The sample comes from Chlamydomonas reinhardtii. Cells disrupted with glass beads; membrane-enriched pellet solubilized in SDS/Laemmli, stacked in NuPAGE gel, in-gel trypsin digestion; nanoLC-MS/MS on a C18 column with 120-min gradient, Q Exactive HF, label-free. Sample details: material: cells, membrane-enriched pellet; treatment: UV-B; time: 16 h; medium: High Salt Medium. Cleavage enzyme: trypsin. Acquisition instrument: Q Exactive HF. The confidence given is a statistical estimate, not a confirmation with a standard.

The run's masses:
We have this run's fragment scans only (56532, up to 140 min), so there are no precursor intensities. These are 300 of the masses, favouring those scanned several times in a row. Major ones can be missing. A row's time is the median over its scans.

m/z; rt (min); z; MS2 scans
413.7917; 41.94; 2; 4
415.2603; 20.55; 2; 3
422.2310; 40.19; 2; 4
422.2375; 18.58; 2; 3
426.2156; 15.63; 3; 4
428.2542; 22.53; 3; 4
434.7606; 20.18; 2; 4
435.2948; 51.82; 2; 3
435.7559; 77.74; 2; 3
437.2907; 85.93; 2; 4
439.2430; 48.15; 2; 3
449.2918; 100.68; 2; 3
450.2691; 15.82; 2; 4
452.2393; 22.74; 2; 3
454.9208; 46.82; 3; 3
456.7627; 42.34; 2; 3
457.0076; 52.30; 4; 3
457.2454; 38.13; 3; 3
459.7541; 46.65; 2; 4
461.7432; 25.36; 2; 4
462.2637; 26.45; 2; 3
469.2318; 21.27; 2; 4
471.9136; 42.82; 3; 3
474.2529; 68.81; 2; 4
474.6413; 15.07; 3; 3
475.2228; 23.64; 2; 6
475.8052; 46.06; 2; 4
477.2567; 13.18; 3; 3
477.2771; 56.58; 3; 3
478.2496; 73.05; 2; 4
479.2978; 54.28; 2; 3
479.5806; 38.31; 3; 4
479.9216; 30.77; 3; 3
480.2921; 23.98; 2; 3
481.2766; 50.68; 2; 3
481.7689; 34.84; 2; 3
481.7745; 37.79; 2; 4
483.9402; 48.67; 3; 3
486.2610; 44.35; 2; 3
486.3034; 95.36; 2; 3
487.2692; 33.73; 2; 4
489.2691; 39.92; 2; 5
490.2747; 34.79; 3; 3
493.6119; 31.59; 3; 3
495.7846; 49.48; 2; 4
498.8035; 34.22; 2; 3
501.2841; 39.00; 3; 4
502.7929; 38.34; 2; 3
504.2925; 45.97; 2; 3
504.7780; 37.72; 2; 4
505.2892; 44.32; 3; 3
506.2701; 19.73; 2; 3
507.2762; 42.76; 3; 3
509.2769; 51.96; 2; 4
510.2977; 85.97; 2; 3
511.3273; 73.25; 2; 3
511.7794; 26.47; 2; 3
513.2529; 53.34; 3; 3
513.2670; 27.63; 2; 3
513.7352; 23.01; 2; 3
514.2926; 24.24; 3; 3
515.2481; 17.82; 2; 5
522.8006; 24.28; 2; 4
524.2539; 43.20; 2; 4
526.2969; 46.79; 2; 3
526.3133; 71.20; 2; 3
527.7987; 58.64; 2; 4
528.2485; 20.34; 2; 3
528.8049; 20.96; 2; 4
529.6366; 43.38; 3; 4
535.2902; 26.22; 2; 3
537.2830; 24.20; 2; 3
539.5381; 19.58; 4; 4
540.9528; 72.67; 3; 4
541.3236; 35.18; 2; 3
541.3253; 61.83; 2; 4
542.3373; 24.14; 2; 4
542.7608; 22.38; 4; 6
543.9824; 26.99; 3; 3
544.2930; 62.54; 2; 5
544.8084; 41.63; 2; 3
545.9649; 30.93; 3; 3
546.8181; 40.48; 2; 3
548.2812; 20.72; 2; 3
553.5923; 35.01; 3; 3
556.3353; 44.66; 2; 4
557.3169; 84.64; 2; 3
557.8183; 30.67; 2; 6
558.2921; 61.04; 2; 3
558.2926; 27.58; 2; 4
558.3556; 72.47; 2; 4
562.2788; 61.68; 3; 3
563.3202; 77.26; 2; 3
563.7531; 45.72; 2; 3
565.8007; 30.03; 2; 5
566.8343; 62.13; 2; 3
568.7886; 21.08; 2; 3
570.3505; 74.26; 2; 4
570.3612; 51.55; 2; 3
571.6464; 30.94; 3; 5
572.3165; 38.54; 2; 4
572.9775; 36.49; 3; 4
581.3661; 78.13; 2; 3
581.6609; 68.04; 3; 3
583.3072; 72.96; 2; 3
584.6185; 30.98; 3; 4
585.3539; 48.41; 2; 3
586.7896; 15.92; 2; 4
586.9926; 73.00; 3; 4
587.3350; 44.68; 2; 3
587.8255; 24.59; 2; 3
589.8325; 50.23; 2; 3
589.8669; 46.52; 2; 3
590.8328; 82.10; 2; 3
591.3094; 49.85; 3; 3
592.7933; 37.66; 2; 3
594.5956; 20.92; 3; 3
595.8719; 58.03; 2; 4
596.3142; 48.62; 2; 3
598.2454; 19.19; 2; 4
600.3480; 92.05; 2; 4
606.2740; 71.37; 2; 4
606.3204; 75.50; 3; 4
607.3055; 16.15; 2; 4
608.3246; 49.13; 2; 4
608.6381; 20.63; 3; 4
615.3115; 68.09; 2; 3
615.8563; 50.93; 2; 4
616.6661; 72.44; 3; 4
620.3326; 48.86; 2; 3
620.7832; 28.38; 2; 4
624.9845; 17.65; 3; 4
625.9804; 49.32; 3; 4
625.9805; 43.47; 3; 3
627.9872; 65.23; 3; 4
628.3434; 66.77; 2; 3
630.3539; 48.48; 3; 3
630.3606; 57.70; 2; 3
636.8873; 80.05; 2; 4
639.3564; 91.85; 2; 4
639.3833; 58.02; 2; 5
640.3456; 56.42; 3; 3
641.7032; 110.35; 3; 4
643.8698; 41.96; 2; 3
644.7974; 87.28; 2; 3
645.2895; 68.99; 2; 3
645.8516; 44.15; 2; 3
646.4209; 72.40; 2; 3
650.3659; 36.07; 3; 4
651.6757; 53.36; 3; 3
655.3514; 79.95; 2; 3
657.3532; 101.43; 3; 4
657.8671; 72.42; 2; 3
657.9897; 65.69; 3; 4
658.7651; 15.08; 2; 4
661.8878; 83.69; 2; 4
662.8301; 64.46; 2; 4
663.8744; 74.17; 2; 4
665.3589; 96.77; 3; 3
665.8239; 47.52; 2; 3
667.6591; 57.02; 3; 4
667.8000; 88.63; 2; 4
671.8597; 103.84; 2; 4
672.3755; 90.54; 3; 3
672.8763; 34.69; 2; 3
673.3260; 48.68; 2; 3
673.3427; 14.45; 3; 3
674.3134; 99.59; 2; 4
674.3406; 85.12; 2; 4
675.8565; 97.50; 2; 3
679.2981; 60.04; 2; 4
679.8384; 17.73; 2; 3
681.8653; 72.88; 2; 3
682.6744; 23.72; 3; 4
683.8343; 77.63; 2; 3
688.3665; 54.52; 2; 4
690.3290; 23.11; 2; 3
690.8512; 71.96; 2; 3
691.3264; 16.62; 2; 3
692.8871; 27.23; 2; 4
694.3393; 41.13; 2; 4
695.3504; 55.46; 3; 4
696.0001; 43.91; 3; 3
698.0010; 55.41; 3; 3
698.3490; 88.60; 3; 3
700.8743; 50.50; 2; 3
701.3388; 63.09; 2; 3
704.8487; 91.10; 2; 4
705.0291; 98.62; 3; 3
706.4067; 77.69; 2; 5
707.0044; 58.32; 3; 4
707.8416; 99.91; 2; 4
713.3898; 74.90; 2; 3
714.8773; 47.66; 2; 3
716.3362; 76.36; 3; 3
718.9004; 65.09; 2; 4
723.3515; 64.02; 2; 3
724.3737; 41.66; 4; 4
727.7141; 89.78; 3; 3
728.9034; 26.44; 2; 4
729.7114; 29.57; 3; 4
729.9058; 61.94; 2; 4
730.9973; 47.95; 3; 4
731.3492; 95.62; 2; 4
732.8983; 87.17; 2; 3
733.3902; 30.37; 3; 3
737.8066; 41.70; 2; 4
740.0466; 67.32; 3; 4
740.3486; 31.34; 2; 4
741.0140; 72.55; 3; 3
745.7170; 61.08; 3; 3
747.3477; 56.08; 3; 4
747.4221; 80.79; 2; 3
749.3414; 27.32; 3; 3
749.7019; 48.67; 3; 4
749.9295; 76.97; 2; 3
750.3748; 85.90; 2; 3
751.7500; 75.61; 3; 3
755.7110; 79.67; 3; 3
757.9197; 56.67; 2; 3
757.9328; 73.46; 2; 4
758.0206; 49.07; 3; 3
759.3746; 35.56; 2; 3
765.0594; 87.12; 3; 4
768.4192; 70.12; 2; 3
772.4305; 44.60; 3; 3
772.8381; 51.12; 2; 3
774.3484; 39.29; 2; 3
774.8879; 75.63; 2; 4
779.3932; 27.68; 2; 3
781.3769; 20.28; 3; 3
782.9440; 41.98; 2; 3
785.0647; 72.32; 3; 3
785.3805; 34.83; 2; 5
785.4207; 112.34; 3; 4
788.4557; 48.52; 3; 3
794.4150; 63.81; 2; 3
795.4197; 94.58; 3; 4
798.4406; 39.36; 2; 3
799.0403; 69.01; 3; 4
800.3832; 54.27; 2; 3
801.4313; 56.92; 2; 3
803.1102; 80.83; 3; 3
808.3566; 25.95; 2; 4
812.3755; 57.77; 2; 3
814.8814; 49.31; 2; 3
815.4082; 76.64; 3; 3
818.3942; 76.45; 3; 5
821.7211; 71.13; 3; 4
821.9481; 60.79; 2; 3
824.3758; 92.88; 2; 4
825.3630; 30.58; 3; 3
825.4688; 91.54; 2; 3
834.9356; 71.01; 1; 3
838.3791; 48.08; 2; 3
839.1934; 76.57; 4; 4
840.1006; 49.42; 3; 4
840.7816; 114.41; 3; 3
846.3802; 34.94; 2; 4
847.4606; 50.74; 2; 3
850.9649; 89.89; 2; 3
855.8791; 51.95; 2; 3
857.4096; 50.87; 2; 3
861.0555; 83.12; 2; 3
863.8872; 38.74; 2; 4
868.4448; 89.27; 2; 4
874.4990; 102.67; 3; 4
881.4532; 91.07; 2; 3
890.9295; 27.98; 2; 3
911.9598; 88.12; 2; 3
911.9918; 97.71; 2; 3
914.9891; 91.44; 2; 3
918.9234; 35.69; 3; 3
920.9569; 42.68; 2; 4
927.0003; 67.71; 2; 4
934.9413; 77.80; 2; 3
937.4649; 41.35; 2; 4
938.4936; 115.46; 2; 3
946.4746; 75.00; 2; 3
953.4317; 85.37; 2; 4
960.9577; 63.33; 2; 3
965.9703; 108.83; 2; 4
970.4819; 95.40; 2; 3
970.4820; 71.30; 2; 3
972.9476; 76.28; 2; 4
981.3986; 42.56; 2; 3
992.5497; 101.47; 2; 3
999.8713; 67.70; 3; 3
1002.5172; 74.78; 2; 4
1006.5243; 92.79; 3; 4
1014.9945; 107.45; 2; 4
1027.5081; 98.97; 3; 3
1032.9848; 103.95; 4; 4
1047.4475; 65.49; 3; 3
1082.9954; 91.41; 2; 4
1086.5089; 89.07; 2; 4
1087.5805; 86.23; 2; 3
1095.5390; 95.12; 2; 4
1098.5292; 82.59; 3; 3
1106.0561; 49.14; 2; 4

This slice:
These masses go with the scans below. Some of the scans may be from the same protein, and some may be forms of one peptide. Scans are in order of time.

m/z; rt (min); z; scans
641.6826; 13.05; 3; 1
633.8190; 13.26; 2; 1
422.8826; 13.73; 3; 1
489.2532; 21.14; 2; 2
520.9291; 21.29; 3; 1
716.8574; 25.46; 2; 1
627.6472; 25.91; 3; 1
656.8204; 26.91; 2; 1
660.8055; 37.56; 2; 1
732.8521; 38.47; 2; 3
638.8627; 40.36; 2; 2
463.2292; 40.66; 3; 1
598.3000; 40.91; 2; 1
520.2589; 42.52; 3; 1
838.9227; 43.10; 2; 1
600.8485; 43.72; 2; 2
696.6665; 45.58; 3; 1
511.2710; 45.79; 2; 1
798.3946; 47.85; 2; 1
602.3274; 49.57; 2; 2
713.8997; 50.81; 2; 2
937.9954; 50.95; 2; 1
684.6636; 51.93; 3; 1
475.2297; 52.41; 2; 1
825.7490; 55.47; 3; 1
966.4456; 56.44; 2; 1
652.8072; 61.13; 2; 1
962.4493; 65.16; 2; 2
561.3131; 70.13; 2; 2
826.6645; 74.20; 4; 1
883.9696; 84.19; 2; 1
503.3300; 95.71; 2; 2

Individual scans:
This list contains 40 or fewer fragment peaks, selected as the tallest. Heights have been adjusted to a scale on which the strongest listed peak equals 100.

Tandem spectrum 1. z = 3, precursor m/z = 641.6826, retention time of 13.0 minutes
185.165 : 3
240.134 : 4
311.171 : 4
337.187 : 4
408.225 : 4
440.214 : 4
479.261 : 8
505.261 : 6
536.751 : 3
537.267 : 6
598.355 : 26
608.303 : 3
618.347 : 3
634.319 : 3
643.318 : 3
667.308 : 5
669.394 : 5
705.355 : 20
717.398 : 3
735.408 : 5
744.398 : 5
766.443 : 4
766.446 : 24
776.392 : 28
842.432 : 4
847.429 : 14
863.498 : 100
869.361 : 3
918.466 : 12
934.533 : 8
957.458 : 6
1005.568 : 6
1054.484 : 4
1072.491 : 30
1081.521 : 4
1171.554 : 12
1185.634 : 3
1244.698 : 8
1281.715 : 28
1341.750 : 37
Peak identities:
598.355 → y5
669.394 → y6
766.446 → y7
863.498 → y8
934.533 → y9
1005.568 → y10
1244.698 → y13
1341.750 → y14
240.134 → b3
311.171 → b4
776.392 → b9
847.429 → b10
918.466 → b11
337.187 → internal PPAA
408.225 → internal PPAAA
440.214 → internal PAAAE
479.261 → internal PPAAAA
537.267 → internal PAAAEP
Proposed peptides:
* AAPAAAEPPAAAAPPAPPKEK, probability 99%
Protein: Uncharacterized protein (CHLRE_11g467400v5, A0A2K3D818)

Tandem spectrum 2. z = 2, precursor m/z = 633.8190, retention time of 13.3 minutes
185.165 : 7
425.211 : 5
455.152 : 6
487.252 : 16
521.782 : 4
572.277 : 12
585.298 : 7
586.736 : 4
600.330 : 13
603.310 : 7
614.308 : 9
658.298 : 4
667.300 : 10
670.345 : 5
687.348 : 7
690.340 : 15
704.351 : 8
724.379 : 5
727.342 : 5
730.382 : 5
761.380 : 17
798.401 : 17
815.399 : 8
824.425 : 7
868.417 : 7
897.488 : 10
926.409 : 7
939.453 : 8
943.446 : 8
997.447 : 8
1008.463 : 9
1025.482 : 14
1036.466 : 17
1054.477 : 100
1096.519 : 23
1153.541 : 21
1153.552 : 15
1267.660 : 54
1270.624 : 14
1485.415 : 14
Peak identities:
487.252 → y5
600.330 → y6
824.425 → y8
939.453 → y9
1054.477 → y10
1153.552 → y11
667.300 → b6
1036.466 → y10-H2O
425.211 → b4-H2O
185.165 → a2
455.152 → internal DDSH
Proposed peptides:
* IVDDSHISVD(-18.01)GK, probability 55%
* IVDDSHIS(-18.01)VDGK, probability 25%
* something else, probability 20%
The site of the modification is ambiguous.
Protein: Glyceraldehyde-3-phosphate dehydrogenase A, chloroplastic (GAPA, P50362), if the peptide is right

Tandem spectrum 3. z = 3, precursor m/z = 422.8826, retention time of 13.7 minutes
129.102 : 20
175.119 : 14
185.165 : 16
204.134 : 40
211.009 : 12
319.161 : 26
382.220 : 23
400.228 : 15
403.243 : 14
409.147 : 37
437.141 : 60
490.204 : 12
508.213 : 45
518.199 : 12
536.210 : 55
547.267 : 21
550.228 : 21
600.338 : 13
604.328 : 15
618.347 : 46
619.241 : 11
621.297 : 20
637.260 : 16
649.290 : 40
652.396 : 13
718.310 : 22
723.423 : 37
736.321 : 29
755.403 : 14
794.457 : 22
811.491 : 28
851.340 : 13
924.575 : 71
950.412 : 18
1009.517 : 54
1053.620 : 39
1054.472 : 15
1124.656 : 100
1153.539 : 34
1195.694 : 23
Peak identities:
204.134 → y2
319.161 → y3
618.347 → y6
755.403 → y7
1054.472 → y10
1153.539 → y11
649.290 → b6
129.102 → y1-H2O
600.338 → y6-H2O
185.165 → a2
621.297 → a6
437.141 → internal D(-18.01)DSH
Proposed peptides:
* IVD(-18.01)DSHISVDGK, probability 40%
* IVDD(-18.01)SHISVDGK, probability 40%
* IVDDS(-18.01)HISVDGK, probability 10%
The site of the modification is ambiguous.
Protein: Glyceraldehyde-3-phosphate dehydrogenase A, chloroplastic (GAPA, P50362)

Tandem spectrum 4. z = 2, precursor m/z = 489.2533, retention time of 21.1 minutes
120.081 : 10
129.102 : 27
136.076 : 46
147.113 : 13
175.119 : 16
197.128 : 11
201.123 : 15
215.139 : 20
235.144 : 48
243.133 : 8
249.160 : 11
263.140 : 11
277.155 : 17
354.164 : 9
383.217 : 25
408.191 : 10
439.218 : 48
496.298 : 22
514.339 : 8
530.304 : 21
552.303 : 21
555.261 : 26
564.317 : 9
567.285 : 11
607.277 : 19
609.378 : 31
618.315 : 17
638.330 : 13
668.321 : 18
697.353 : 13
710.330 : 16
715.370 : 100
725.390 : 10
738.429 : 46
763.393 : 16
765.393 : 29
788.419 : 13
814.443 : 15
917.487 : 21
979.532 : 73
Peak identities:
147.113 → y1
439.218 → y3
552.303 → y4
715.370 → y5
814.443 → y6
263.140 → b2
129.102 → y1-H2O
697.353 → y5-H2O
408.191 → b3-H2O
235.144 → a2
136.076 → imm. Y
Proposed peptides:
* YVYLYEK, probability 98%
Protein: Phosphoribosylaminoimidazole-succinocarboxamide synthase, chloroplastic (CHLRE_03g202113v5, A8JBQ5)

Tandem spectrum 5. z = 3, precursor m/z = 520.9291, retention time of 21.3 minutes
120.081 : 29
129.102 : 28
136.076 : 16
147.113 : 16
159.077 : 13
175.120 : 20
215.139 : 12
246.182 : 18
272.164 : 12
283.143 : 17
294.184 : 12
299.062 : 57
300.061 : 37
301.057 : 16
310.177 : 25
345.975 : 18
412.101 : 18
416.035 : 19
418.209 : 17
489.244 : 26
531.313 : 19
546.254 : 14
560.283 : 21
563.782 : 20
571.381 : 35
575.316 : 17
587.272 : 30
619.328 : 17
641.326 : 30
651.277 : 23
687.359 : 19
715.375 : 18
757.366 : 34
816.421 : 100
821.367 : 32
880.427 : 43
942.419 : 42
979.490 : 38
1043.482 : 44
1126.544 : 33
Peak identities:
175.120 → y1
651.277 → y5
880.427 → y7
1043.482 → y8
159.077 → b2
272.164 → b3
715.375 → y6-CH4SO
816.421 → y7-CH4SO
979.490 → y8-CH4SO
587.272 → y9-NH3++
120.081 → imm. F
136.076 → imm. Y
Proposed peptides:
* SALVFYTKEEAM(+15.99)R, probability 99%
Protein: NADH dehydrogenase [ubiquinone] iron-sulfur protein 4, mitochondrial (Q6UP29)

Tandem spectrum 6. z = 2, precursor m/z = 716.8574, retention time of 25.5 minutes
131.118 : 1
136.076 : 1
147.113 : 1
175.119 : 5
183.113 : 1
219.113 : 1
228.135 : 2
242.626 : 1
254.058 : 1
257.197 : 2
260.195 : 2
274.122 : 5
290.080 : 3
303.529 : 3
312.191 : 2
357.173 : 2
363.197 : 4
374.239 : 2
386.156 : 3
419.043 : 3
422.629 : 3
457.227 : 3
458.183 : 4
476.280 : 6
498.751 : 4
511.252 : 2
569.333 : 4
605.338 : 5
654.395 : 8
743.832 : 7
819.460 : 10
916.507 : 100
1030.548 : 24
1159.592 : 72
Peak identities:
175.119 → y1
363.197 → y3
476.280 → y4
819.460 → y7
916.507 → y8
1030.548 → y9
1159.592 → y10
274.122 → b2
290.080 → internal C(+57.02)E
312.191 → internal PTL
Proposed peptides:
* IC(+57.02)ENPTLELSTR, probability 99%
Protein: Uncharacterized protein (CHLRE_16g655150v5, A0A2K3CT48)

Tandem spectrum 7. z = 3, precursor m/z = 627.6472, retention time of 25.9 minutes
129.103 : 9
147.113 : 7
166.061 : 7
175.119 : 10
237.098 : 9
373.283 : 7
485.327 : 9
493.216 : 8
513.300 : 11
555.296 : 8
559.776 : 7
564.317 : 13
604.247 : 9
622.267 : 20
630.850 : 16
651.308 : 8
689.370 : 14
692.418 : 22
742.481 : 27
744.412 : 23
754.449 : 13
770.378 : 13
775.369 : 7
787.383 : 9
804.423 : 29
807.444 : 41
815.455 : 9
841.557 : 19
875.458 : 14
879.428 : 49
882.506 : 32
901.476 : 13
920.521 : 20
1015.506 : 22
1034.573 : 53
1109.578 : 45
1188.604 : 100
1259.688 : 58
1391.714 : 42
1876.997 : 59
Peak identities:
175.119 → y1
564.317 → y4
692.418 → y5
807.444 → y6
920.521 → y7
1034.573 → y8
1259.688 → y10
166.061 → b1
237.098 → b2
493.216 → b5
622.267 → b6
604.247 → b6-H2O
Proposed peptides:
* (+27.99)-HAAGQEPQNIDKEFLR, probability 85%
* something else, probability 15%
Protein: Phosphoribosylaminoimidazole-succinocarboxamide synthase, chloroplastic (CHLRE_03g202113v5, A8JBQ5)

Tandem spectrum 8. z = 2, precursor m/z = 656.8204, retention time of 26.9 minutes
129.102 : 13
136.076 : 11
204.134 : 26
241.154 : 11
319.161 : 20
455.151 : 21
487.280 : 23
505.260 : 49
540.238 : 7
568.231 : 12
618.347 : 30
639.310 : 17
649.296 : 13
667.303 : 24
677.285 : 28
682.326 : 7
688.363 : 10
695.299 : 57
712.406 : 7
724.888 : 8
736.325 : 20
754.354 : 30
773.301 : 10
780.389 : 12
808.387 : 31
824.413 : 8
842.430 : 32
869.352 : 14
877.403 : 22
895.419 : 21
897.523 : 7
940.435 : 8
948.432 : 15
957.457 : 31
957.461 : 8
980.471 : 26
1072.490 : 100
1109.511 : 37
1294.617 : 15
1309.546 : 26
Peak identities:
204.134 → y2
319.161 → y3
505.260 → y5
618.347 → y6
842.430 → y8
957.461 → y9
1072.490 → y10
241.154 → b2
695.299 → b6
808.387 → b7
895.419 → b8
1109.511 → b10
129.102 → y1-H2O
940.435 → y9-NH3
677.285 → b6-H2O
877.403 → b8-H2O
667.303 → a6
780.389 → a7
455.151 → internal DDSH
Proposed peptides:
* (+27.99)-IVDDSHISVDGK, probability 85%
* something else, probability 15%
Protein: Glyceraldehyde-3-phosphate dehydrogenase A, chloroplastic (GAPA, P50362)

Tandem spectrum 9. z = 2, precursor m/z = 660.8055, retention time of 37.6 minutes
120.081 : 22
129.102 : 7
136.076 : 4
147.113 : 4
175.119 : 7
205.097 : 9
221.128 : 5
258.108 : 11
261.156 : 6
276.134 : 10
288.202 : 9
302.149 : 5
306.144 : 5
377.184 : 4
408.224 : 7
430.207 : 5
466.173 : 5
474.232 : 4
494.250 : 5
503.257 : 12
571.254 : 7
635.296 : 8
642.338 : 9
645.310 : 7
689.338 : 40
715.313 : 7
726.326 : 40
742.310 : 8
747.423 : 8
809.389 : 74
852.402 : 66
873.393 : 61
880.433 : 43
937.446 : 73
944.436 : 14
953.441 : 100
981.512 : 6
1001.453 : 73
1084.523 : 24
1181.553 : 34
Peak identities:
147.113 → y1
261.156 → y2
408.224 → y3
726.326 → y6
873.393 → y7
944.436 → y8
1001.453 → y9
377.184 → b4
129.102 → y1-H2O
880.433 → y8-CH4SO
1084.523 → y10-CH4SO
302.149 → b3-H2O
430.207 → b5-H2O
276.134 → internal FGA
306.144 → internal TFG
466.173 → internal FGNM(+15.99)
120.081 → imm. F
Proposed peptides:
* ATFGAFGNM(+15.99)FNK, probability 99%
Protein: PDZ domain-containing protein (CHLRE_01g031100v5, A0A2K3E6S5)

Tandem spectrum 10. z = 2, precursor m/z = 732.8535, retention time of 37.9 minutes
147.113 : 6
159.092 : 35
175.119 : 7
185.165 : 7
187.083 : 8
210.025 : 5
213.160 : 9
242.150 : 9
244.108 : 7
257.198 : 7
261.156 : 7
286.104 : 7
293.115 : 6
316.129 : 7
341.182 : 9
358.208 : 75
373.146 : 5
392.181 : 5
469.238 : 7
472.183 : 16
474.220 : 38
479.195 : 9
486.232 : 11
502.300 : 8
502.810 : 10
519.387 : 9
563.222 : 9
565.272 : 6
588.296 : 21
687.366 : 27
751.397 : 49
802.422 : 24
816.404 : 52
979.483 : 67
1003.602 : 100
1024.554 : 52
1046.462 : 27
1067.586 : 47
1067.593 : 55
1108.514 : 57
Peak identities:
147.113 → y1
261.156 → y2
358.208 → y3
588.296 → y5
687.366 → y6
816.404 → y7
979.483 → y8
1108.514 → y9
486.232 → b4
341.182 → y3-NH3
469.238 → y4-H2O
244.108 → internal GW
293.115 → internal EY
316.129 → internal WE
392.181 → internal YEV
479.195 → internal WEY
159.092 → imm. W
Proposed peptides:
* LGWEYEVTEPNK, probability 99%
Protein: NADH dehydrogenase [ubiquinone] iron-sulfur protein 4, mitochondrial (Q6UP29)

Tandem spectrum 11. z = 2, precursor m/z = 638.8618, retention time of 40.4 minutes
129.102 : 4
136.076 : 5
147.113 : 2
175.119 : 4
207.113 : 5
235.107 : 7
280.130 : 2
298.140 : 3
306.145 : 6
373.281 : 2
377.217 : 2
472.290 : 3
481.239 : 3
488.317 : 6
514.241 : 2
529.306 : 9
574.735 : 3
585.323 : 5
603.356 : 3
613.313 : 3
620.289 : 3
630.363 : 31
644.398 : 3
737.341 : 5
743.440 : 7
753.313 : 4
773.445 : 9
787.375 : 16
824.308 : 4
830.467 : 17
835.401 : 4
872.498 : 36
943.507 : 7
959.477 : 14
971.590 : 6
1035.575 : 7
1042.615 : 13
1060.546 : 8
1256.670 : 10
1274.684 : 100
Peak identities:
147.113 → y1
373.281 → y3
644.398 → y6
773.445 → y7
872.498 → y8
971.590 → y9
1042.615 → y10
235.107 → b2
306.145 → b3
129.102 → y1-H2O
207.113 → a2
136.076 → imm. Y
Proposed peptides:
* YAAVVEDGVLLK, probability 99%
Protein: glutaredoxin-dependent peroxiredoxin (CHLRE_02g080900v5, A8I7V2)

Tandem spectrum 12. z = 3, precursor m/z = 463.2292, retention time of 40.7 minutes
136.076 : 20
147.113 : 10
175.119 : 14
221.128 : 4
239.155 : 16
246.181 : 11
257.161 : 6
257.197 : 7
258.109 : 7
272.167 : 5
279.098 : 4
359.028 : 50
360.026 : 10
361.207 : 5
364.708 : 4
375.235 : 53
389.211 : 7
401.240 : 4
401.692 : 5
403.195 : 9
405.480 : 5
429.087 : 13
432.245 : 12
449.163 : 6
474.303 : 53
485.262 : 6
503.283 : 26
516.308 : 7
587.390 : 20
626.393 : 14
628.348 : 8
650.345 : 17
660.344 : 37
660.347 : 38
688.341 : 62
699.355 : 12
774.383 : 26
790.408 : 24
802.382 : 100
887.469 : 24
Peak identities:
147.113 → y1
246.181 → y2
361.207 → y3
432.245 → y4
503.283 → y5
650.345 → y6
279.098 → b2
790.408 → y8-H2O
449.163 → b4-H2O
136.076 → imm. Y
Proposed peptides:
* YDSTLGTFAADVK, probability 99%
Protein: Glyceraldehyde-3-phosphate dehydrogenase A, chloroplastic (GAPA, P50362)

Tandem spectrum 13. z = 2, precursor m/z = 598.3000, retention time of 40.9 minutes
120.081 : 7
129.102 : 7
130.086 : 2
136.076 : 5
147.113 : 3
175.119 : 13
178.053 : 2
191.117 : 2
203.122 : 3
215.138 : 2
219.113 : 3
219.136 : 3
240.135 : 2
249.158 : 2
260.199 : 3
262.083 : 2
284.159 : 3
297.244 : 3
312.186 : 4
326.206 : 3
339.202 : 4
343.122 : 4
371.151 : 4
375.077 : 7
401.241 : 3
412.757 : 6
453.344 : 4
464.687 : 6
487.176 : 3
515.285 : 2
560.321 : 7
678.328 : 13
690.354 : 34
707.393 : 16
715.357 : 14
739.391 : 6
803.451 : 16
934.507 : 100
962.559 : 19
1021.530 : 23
Peak identities:
175.119 → y1
560.321 → y5
707.393 → y6
934.507 → y9
262.083 → b2
690.354 → y6-NH3
803.451 → y7-NH3
120.081 → imm. F
Proposed peptides:
* TC(+57.02)GGLFNALSR, probability 30%
* something else, probability 70%
Protein: Protein kinase domain-containing protein (CHLRE_13g581850v5, A0A2K3D0E7), if the peptide is right

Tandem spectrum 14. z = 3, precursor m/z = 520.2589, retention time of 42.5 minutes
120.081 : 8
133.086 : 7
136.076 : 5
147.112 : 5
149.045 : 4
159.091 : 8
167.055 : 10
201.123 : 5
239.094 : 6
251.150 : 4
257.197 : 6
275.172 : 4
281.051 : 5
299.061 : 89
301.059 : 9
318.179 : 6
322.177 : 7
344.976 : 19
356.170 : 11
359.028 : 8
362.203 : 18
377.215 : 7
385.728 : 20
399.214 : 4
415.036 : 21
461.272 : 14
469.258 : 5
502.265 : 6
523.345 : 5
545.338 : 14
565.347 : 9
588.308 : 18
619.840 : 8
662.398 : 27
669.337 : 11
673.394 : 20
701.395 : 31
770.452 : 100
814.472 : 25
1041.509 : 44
Peak identities:
147.112 → y1
275.172 → y3
362.203 → y4
461.272 → y5
356.170 → b3
469.258 → b4
669.337 → b6
201.123 → y2-NH3
120.081 → imm. F
159.091 → imm. W
Proposed peptides:
* AFHLEAENWVSGAK, probability 90%
Protein: SET domain-containing protein (CHLRE_09g393728v5, A0A2K3DEE8)

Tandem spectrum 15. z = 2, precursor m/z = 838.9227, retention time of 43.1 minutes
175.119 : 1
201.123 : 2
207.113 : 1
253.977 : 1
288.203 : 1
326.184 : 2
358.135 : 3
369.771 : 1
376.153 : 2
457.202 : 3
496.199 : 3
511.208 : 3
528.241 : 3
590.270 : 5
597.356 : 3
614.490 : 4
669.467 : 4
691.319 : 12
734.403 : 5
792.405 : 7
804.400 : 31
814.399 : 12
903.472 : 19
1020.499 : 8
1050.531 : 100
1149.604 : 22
Peak identities:
175.119 → y1
590.270 → y5
691.319 → y6
804.400 → y7
903.472 → y8
1050.531 → y9
1149.604 → y10
528.241 → b5
326.184 → y3-NH3
511.208 → b5-NH3
358.135 → internal DNQ
457.202 → internal VDNQ
Proposed peptides:
* AVDNQVFVLTC(+57.02)SPAR, probability 99%
Protein: CN hydrolase domain-containing protein (CHLRE_11g467717v5, A0A2K3D7T0)

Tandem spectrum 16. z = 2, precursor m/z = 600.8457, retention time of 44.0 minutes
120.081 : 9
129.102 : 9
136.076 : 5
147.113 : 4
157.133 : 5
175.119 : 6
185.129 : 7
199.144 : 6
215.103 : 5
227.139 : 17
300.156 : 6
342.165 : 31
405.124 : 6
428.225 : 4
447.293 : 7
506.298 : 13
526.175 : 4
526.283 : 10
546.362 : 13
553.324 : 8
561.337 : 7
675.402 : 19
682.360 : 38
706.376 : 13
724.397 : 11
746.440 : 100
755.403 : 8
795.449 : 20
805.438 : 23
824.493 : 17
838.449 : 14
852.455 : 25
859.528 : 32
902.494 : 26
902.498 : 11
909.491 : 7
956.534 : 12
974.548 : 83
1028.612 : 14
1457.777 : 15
Peak identities:
147.113 → y1
447.293 → y4
546.362 → y5
675.402 → y6
746.440 → y7
859.528 → y8
974.548 → y9
227.139 → b2
342.165 → b3
526.283 → b5
129.102 → y1-H2O
956.534 → y9-H2O
199.144 → a2
157.133 → internal LA-CO
185.129 → internal LA
215.103 → internal VD
300.156 → internal DLA
Proposed peptides:
* (+27.99)-VVDLAEVTAKK, probability 75%
* something else, probability 25%
Protein: Glyceraldehyde-3-phosphate dehydrogenase A, chloroplastic (GAPA, P50362), if the peptide is right

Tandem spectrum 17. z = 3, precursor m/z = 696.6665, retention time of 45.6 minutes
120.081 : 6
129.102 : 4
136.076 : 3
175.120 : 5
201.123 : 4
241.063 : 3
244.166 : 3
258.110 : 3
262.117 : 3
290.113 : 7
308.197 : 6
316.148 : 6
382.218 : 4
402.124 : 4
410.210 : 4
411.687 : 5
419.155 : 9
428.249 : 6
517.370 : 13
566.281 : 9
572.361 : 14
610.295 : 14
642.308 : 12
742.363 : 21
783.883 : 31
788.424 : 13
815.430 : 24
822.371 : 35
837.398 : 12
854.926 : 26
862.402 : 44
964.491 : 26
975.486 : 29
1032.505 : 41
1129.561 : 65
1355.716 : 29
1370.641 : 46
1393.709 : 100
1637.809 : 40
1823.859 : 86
Peak identities:
175.120 → y1
572.361 → y4
964.491 → y7
642.308 → y10++
1370.641 → y11
742.363 → y12++
201.123 → b2
316.148 → b3
862.402 → b9
1823.859 → y16-CH4SO
258.110 → internal DAA
290.113 → internal AAM(+15.99)
120.081 → imm. F
136.076 → imm. Y
Proposed peptides:
* SLDAAM(+15.99)LSGFDNYDQIRR, probability 99%
Protein: PDZ domain-containing protein (CHLRE_01g031100v5, A0A2K3E6S5)

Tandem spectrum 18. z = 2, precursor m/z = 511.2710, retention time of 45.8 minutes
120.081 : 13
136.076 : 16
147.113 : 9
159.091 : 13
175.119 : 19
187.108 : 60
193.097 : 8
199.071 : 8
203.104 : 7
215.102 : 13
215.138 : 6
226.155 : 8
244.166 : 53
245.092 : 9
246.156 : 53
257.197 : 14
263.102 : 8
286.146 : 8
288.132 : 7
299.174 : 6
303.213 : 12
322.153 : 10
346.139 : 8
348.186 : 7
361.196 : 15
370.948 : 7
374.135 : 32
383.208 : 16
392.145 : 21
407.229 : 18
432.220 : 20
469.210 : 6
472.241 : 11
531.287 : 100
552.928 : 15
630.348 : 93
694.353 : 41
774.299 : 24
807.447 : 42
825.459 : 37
Peak identities:
147.113 → y1
244.166 → y2
407.229 → y3
694.353 → y5
807.447 → y6
215.102 → b2
226.155 → y2-H2O
187.108 → a2
136.076 → imm. Y
159.091 → imm. W
Proposed peptides:
* DVLTWYPK, probability 98%
Protein: Uncharacterized protein (CHLRE_24g755497v5, A0A2K3CN34)

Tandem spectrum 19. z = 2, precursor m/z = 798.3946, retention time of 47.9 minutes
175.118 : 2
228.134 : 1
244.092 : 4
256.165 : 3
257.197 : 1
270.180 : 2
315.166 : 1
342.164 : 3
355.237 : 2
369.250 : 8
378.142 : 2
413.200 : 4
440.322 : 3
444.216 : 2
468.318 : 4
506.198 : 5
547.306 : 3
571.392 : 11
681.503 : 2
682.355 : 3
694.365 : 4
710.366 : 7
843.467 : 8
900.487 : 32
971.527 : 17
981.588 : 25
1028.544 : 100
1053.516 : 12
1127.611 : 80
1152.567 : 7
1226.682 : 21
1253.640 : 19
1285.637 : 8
Peak identities:
547.306 → y5
710.366 → y6
1053.516 → y9
1152.567 → y10
1253.640 → y11
244.092 → b3
444.216 → b5
Proposed peptides:
* DAGVTVDEVYGTIEK, probability 90%
Protein: pyruvate, phosphate dikinase (CHLRE_17g734548v5, A0A2K3CR97)
Likely interfering peptide: VGVLVVGAGPTGLGAATR [z=2] - y1 175.118, b3 256.165, b4 369.250, b5 468.318, y9 843.467, y10 900.487, y11 971.527, y12 1028.544, y13 1127.611, y14 1226.682

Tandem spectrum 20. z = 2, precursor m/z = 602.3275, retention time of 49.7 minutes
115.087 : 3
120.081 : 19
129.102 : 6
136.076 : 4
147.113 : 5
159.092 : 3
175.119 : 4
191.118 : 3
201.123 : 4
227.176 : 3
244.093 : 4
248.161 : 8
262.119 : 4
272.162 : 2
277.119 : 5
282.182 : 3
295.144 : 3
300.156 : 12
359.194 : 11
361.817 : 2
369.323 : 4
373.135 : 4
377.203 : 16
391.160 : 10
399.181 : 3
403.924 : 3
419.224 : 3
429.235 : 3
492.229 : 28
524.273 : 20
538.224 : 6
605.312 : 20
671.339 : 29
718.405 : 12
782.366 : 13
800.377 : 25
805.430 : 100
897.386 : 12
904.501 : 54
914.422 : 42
Peak identities:
147.113 → y1
377.203 → y3
492.229 → y4
605.312 → y5
718.405 → y6
805.430 → y7
904.501 → y8
300.156 → b3
129.102 → y1-H2O
359.194 → y3-H2O
272.162 → a3
201.123 → internal SL
227.176 → internal LI
429.235 → internal SLID
Proposed peptides:
* ADIVSLIDTEK, probability 98%
Protein: Uncharacterized protein (CHLRE_10g434200v5, A8IAV8)

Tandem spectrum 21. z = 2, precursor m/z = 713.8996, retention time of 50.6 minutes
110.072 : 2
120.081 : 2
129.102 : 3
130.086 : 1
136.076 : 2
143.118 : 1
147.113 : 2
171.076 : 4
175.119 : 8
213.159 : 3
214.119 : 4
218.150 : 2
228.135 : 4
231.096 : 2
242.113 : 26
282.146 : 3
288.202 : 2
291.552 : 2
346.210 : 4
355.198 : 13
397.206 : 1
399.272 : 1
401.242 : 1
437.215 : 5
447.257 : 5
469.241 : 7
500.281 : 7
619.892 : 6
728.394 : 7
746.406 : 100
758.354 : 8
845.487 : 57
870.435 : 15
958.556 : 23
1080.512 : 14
Peak identities:
147.113 → y1
218.150 → y2
346.210 → y4
447.257 → y5
746.406 → y8
958.556 → y10
171.076 → b2
242.113 → b3
355.198 → b4
469.241 → b5
129.102 → y1-H2O
130.086 → y1-NH3
728.394 → y8-H2O
214.119 → a3
213.159 → internal IV
228.135 → internal LN
Proposed peptides:
* (+27.99)-AAALNIVPTTTGAAK, probability 90%
Protein: Glyceraldehyde-3-phosphate dehydrogenase A, chloroplastic (GAPA, P50362)

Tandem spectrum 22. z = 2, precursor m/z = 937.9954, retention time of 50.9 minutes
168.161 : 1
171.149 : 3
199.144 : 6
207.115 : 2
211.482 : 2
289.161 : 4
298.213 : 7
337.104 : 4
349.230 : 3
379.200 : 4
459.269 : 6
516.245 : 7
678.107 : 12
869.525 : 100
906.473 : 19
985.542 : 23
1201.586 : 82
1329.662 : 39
Peak identities:
289.161 → y3
459.269 → y5
869.525 → y9
1201.586 → y12
1329.662 → y13
199.144 → b2
298.213 → b3
171.149 → a2
Proposed peptides:
* VVVFTQGC(+57.02)DPTIVAVGGR, probability 90%
Protein: Adenosine kinase (CHLRE_03g204601v5, A0A2K3DZ72)

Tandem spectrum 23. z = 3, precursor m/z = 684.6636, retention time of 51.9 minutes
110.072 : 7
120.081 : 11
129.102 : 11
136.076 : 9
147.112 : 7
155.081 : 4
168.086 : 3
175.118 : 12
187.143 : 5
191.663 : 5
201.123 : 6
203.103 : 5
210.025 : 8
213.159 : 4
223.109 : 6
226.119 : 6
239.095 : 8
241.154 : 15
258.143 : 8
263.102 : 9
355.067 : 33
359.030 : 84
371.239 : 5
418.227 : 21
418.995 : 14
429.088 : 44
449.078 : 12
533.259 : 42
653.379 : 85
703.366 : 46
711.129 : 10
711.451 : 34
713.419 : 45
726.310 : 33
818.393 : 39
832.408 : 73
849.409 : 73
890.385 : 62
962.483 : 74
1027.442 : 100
Peak identities:
147.112 → y1
418.227 → y4
533.259 → y5
703.366 → y7
832.408 → y8
849.409 → b8
962.483 → b9
129.102 → y1-H2O
258.143 → y2-H2O
226.119 → b2-NH3
136.076 → imm. Y
Proposed peptides:
* KNYGDLSALEEEGLDAAEK, probability 90%
Protein: PDZ domain-containing protein (CHLRE_01g031100v5, A0A2K3E6S5)

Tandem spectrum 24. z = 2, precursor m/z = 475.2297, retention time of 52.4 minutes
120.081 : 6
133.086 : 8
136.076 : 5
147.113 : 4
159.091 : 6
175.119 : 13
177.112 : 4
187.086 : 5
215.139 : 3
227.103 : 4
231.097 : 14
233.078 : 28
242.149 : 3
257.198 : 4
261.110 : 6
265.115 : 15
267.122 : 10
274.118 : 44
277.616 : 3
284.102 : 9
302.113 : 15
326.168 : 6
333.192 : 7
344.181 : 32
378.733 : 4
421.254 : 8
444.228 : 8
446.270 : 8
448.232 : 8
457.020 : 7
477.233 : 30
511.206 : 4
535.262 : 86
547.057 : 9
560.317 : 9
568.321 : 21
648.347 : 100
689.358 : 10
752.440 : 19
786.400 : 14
Peak identities:
175.119 → y1
448.232 → y3
535.262 → y4
648.347 → y5
302.113 → b2
284.102 → b2-H2O
274.118 → a2
159.091 → imm. W
Proposed peptides:
* DWISSWR, probability 95%
Protein: Uncharacterized protein (CHLRE_11g467400v5, A0A2K3D818)

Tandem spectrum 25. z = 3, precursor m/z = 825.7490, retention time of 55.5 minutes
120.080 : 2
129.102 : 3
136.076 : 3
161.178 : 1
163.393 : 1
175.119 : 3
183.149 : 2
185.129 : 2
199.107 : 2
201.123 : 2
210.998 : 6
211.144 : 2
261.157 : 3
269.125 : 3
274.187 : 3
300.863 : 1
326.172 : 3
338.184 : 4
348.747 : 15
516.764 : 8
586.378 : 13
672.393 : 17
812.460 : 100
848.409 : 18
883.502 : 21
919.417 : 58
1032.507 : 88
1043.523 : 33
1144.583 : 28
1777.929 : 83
Peak identities:
175.119 → y1
586.378 → y6
812.460 → y8
883.502 → y9
1043.523 → y10
1144.583 → y11
919.417 → b8
1032.507 → b9
516.764 → b9++
185.129 → internal AL
136.076 → imm. Y
Proposed peptides:
* AVNDRYEALVEATC(+57.02)APEAGAVLR, probability 90%
Protein: Tocopherol cyclase (CHLRE_01g013801v5, A0A2K3E5Q7)

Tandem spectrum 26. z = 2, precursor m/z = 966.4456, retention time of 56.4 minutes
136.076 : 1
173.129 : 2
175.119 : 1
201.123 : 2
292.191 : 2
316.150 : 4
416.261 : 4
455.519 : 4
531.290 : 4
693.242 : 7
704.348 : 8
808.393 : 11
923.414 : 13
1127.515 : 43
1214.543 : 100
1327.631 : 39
Relative to scan 17, this peptide measures about 156.10 Da lighter. Shared peaks include that scan's b2, b3 and y1. Moved by the same mass: that scan's y4 to 416.261 (y3 here), y7 to 808.393 (y6 here), y11 to 1214.543 (y10 here).
Peak identities:
175.119 → y1
416.261 → y3
531.290 → y4
808.393 → y6
923.414 → y7
1127.515 → y9
1214.543 → y10
1327.631 → y11
201.123 → b2
316.150 → b3
173.129 → a2
136.076 → imm. Y
Proposed peptides:
* SLDAAM(+15.99)LSGFDNYDQIR, probability 99%
Protein: PDZ domain-containing protein (CHLRE_01g031100v5, A0A2K3E6S5)

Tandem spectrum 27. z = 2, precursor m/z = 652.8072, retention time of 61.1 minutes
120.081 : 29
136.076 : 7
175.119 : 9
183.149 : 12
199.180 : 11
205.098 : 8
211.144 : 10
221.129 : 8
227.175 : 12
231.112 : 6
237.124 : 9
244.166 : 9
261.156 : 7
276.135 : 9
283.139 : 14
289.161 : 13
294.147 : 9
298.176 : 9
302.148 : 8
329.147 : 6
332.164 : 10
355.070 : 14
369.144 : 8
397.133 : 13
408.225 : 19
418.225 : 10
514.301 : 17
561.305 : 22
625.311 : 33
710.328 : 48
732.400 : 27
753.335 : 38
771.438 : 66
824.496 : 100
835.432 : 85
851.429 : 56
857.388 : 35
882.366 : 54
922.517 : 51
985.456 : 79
Compared with scan 9, this peptide measures about 16.00 Da lighter. The peaks in common include that scan's y2 and y3. Moved by the same mass: that scan's y6 to 710.328, y7 to 857.388, y9 to 985.456.
Peak identities:
261.156 → y2
408.225 → y3
710.328 → y6
857.388 → y7
985.456 → y9
302.148 → b3-H2O
276.135 → internal FGA
120.081 → imm. F
Proposed peptides:
* ATFGAFGNMFNK, probability 90%
Protein: PDZ domain-containing protein (CHLRE_01g031100v5, A0A2K3E6S5)

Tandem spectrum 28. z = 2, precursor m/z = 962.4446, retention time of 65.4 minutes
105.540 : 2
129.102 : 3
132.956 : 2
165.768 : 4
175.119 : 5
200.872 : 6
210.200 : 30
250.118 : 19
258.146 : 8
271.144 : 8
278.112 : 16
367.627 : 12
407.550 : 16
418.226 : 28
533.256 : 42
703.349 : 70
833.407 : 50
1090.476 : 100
Peak identities:
418.226 → y4
533.256 → y5
703.349 → y7
1090.476 → y10
278.112 → b2
129.102 → y1-H2O
258.146 → y2-H2O
250.118 → a2
Proposed peptides:
* NYGDLSALEEEGLDAAEK, probability 90%
Protein: PDZ domain-containing protein (CHLRE_01g031100v5, A0A2K3E6S5)

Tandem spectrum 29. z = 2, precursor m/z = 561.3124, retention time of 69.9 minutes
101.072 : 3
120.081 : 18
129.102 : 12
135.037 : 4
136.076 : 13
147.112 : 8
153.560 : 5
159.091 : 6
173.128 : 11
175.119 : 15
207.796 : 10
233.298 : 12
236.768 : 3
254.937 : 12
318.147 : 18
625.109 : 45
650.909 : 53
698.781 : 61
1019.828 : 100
Peak identities: none made
Proposed peptides: not identified

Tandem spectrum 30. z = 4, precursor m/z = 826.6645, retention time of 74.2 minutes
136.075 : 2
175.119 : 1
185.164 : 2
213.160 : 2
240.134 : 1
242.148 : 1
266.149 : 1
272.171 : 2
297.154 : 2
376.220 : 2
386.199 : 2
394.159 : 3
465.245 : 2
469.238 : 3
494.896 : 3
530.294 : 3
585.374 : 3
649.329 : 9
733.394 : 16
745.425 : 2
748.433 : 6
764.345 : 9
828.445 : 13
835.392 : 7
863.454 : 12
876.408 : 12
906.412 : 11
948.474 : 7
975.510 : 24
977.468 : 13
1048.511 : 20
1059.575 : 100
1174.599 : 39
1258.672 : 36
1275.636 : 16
Peak identities:
175.119 → y1
649.329 → y7
764.345 → y8
835.392 → y9
906.412 → y10
977.468 → y11
1048.511 → y12
386.199 → b5
948.474 → b11
297.154 → b4-H2O
469.238 → b6-H2O
240.134 → internal AAP
Proposed peptides:
* AAATATTSTATVATAAPAAAATAAAGAAAAAADTASGSAR, probability 60%
* something else, probability 40%
Protein: Uncharacterized protein (CHLRE_24g755497v5, A0A2K3CN34), if the peptide is right

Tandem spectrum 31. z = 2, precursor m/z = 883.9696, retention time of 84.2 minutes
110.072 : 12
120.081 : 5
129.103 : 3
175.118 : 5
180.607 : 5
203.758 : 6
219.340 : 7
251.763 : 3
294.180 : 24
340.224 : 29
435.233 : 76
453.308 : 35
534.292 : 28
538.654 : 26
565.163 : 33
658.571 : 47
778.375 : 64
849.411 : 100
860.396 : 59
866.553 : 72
Peak identities:
294.180 → y2
435.233 → b4
778.375 → b7
849.411 → b8
129.103 → y1-H2O
110.072 → imm. H
120.081 → imm. F
Proposed peptides:
* (+27.99)-GVLHVEDAPLVSIDFK, probability 25%
* something else, probability 75%
Protein: Glyceraldehyde-3-phosphate dehydrogenase A, chloroplastic (GAPA, P50362), if the peptide is right

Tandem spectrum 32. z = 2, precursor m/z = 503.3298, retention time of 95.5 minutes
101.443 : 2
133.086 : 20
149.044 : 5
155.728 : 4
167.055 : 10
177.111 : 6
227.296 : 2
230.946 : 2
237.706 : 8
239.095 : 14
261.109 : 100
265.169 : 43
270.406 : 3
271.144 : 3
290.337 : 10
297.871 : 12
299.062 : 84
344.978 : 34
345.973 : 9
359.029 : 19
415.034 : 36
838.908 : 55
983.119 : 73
Peak identities: none made
Proposed peptides: not identified

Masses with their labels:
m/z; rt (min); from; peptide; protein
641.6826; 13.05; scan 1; AAPAAAEPPAAAAPPAPPKEK; Uncharacterized protein (A0A2K3D818)
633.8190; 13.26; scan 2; IVDDSHISVD(-18.01)GK (uncertain); GAPA, if the peptide is right
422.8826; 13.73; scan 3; IVD(-18.01)DSHISVDGK (site uncertain); GAPA
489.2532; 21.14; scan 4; YVYLYEK; Phosphoribosylaminoimidazole-succinocarboxamide synthase, chloroplastic (A8JBQ5)
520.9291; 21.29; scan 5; SALVFYTKEEAM(+15.99)R; NADH dehydrogenase [ubiquinone] iron-sulfur protein 4, mitochondrial (Q6UP29)
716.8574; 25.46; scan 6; IC(+57.02)ENPTLELSTR; Uncharacterized protein (A0A2K3CT48)
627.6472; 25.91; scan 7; (+27.99)-HAAGQEPQNIDKEFLR; Phosphoribosylaminoimidazole-succinocarboxamide synthase, chloroplastic (A8JBQ5)
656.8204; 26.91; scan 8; (+27.99)-IVDDSHISVDGK; GAPA
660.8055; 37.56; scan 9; ATFGAFGNM(+15.99)FNK; PDZ domain-containing protein (A0A2K3E6S5)
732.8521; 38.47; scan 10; LGWEYEVTEPNK; NADH dehydrogenase [ubiquinone] iron-sulfur protein 4, mitochondrial (Q6UP29)
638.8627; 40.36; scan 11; YAAVVEDGVLLK; glutaredoxin-dependent peroxiredoxin (A8I7V2)
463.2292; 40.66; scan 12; YDSTLGTFAADVK; GAPA
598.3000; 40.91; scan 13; TC(+57.02)GGLFNALSR (only a guess); Protein kinase domain-containing protein (A0A2K3D0E7), if the peptide is right
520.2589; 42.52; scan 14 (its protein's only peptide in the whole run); AFHLEAENWVSGAK; SET domain-containing protein (A0A2K3DEE8) (rests on one peptide)
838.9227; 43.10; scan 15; AVDNQVFVLTC(+57.02)SPAR; CN hydrolase domain-containing protein (A0A2K3D7T0)
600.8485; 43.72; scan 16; (+27.99)-VVDLAEVTAKK (uncertain); GAPA, if the peptide is right
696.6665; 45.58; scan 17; SLDAAM(+15.99)LSGFDNYDQIRR; PDZ domain-containing protein (A0A2K3E6S5)
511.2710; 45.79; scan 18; DVLTWYPK; Uncharacterized protein (A0A2K3CN34)
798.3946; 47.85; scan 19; DAGVTVDEVYGTIEK; pyruvate, phosphate dikinase (A0A2K3CR97)
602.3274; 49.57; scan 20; ADIVSLIDTEK; Uncharacterized protein (A8IAV8)
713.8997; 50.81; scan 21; (+27.99)-AAALNIVPTTTGAAK; GAPA
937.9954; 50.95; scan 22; VVVFTQGC(+57.02)DPTIVAVGGR; Adenosine kinase (A0A2K3DZ72)
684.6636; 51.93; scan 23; KNYGDLSALEEEGLDAAEK; PDZ domain-containing protein (A0A2K3E6S5)
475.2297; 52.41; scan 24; DWISSWR; Uncharacterized protein (A0A2K3D818)
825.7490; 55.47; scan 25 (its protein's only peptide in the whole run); AVNDRYEALVEATC(+57.02)APEAGAVLR; Tocopherol cyclase (A0A2K3E5Q7) (rests on one peptide)
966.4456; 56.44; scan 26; SLDAAM(+15.99)LSGFDNYDQIR; PDZ domain-containing protein (A0A2K3E6S5)
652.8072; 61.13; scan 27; ATFGAFGNMFNK; PDZ domain-containing protein (A0A2K3E6S5)
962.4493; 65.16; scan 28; NYGDLSALEEEGLDAAEK; PDZ domain-containing protein (A0A2K3E6S5)
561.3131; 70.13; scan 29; unassigned; -
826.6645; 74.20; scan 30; AAATATTSTATVATAAPAAAATAAAGAAAAAADTASGSAR (uncertain); Uncharacterized protein (A0A2K3CN34), if the peptide is right
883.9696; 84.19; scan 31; (+27.99)-GVLHVEDAPLVSIDFK (only a guess); GAPA, if the peptide is right
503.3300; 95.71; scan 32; unassigned; -

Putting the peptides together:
- Scans 1 and 24: 2 peptides of Uncharacterized protein (CHLRE_11g467400v5, A0A2K3D818). These scans cover residues 166-186 and 310-316 of its 602 residues.
- Scans 3, 8, 12 and 21: 3 peptides of Glyceraldehyde-3-phosphate dehydrogenase A, chloroplastic (GAPA, P50362). These scans cover residues 84-108 and 238-252 of its 374 residues. Scans 2, 16 and 31 may belong here too.
- Scans 4 and 7: 2 peptides of Phosphoribosylaminoimidazole-succinocarboxamide synthase, chloroplastic (CHLRE_03g202113v5, A8JBQ5). These scans cover residues 291-306 and 336-342 of its 372 residues.
- Scans 5 and 10: 2 peptides of NADH dehydrogenase [ubiquinone] iron-sulfur protein 4, mitochondrial (Q6UP29). These scans cover residues 122-134 and 139-150 of its 187 residues.
- Scans 9, 17, 23, 26, 27 and 28: 5 peptides of PDZ domain-containing protein (CHLRE_01g031100v5, A0A2K3E6S5). These scans cover residues 152-170, 272-289 and 321-332 of its 334 residues.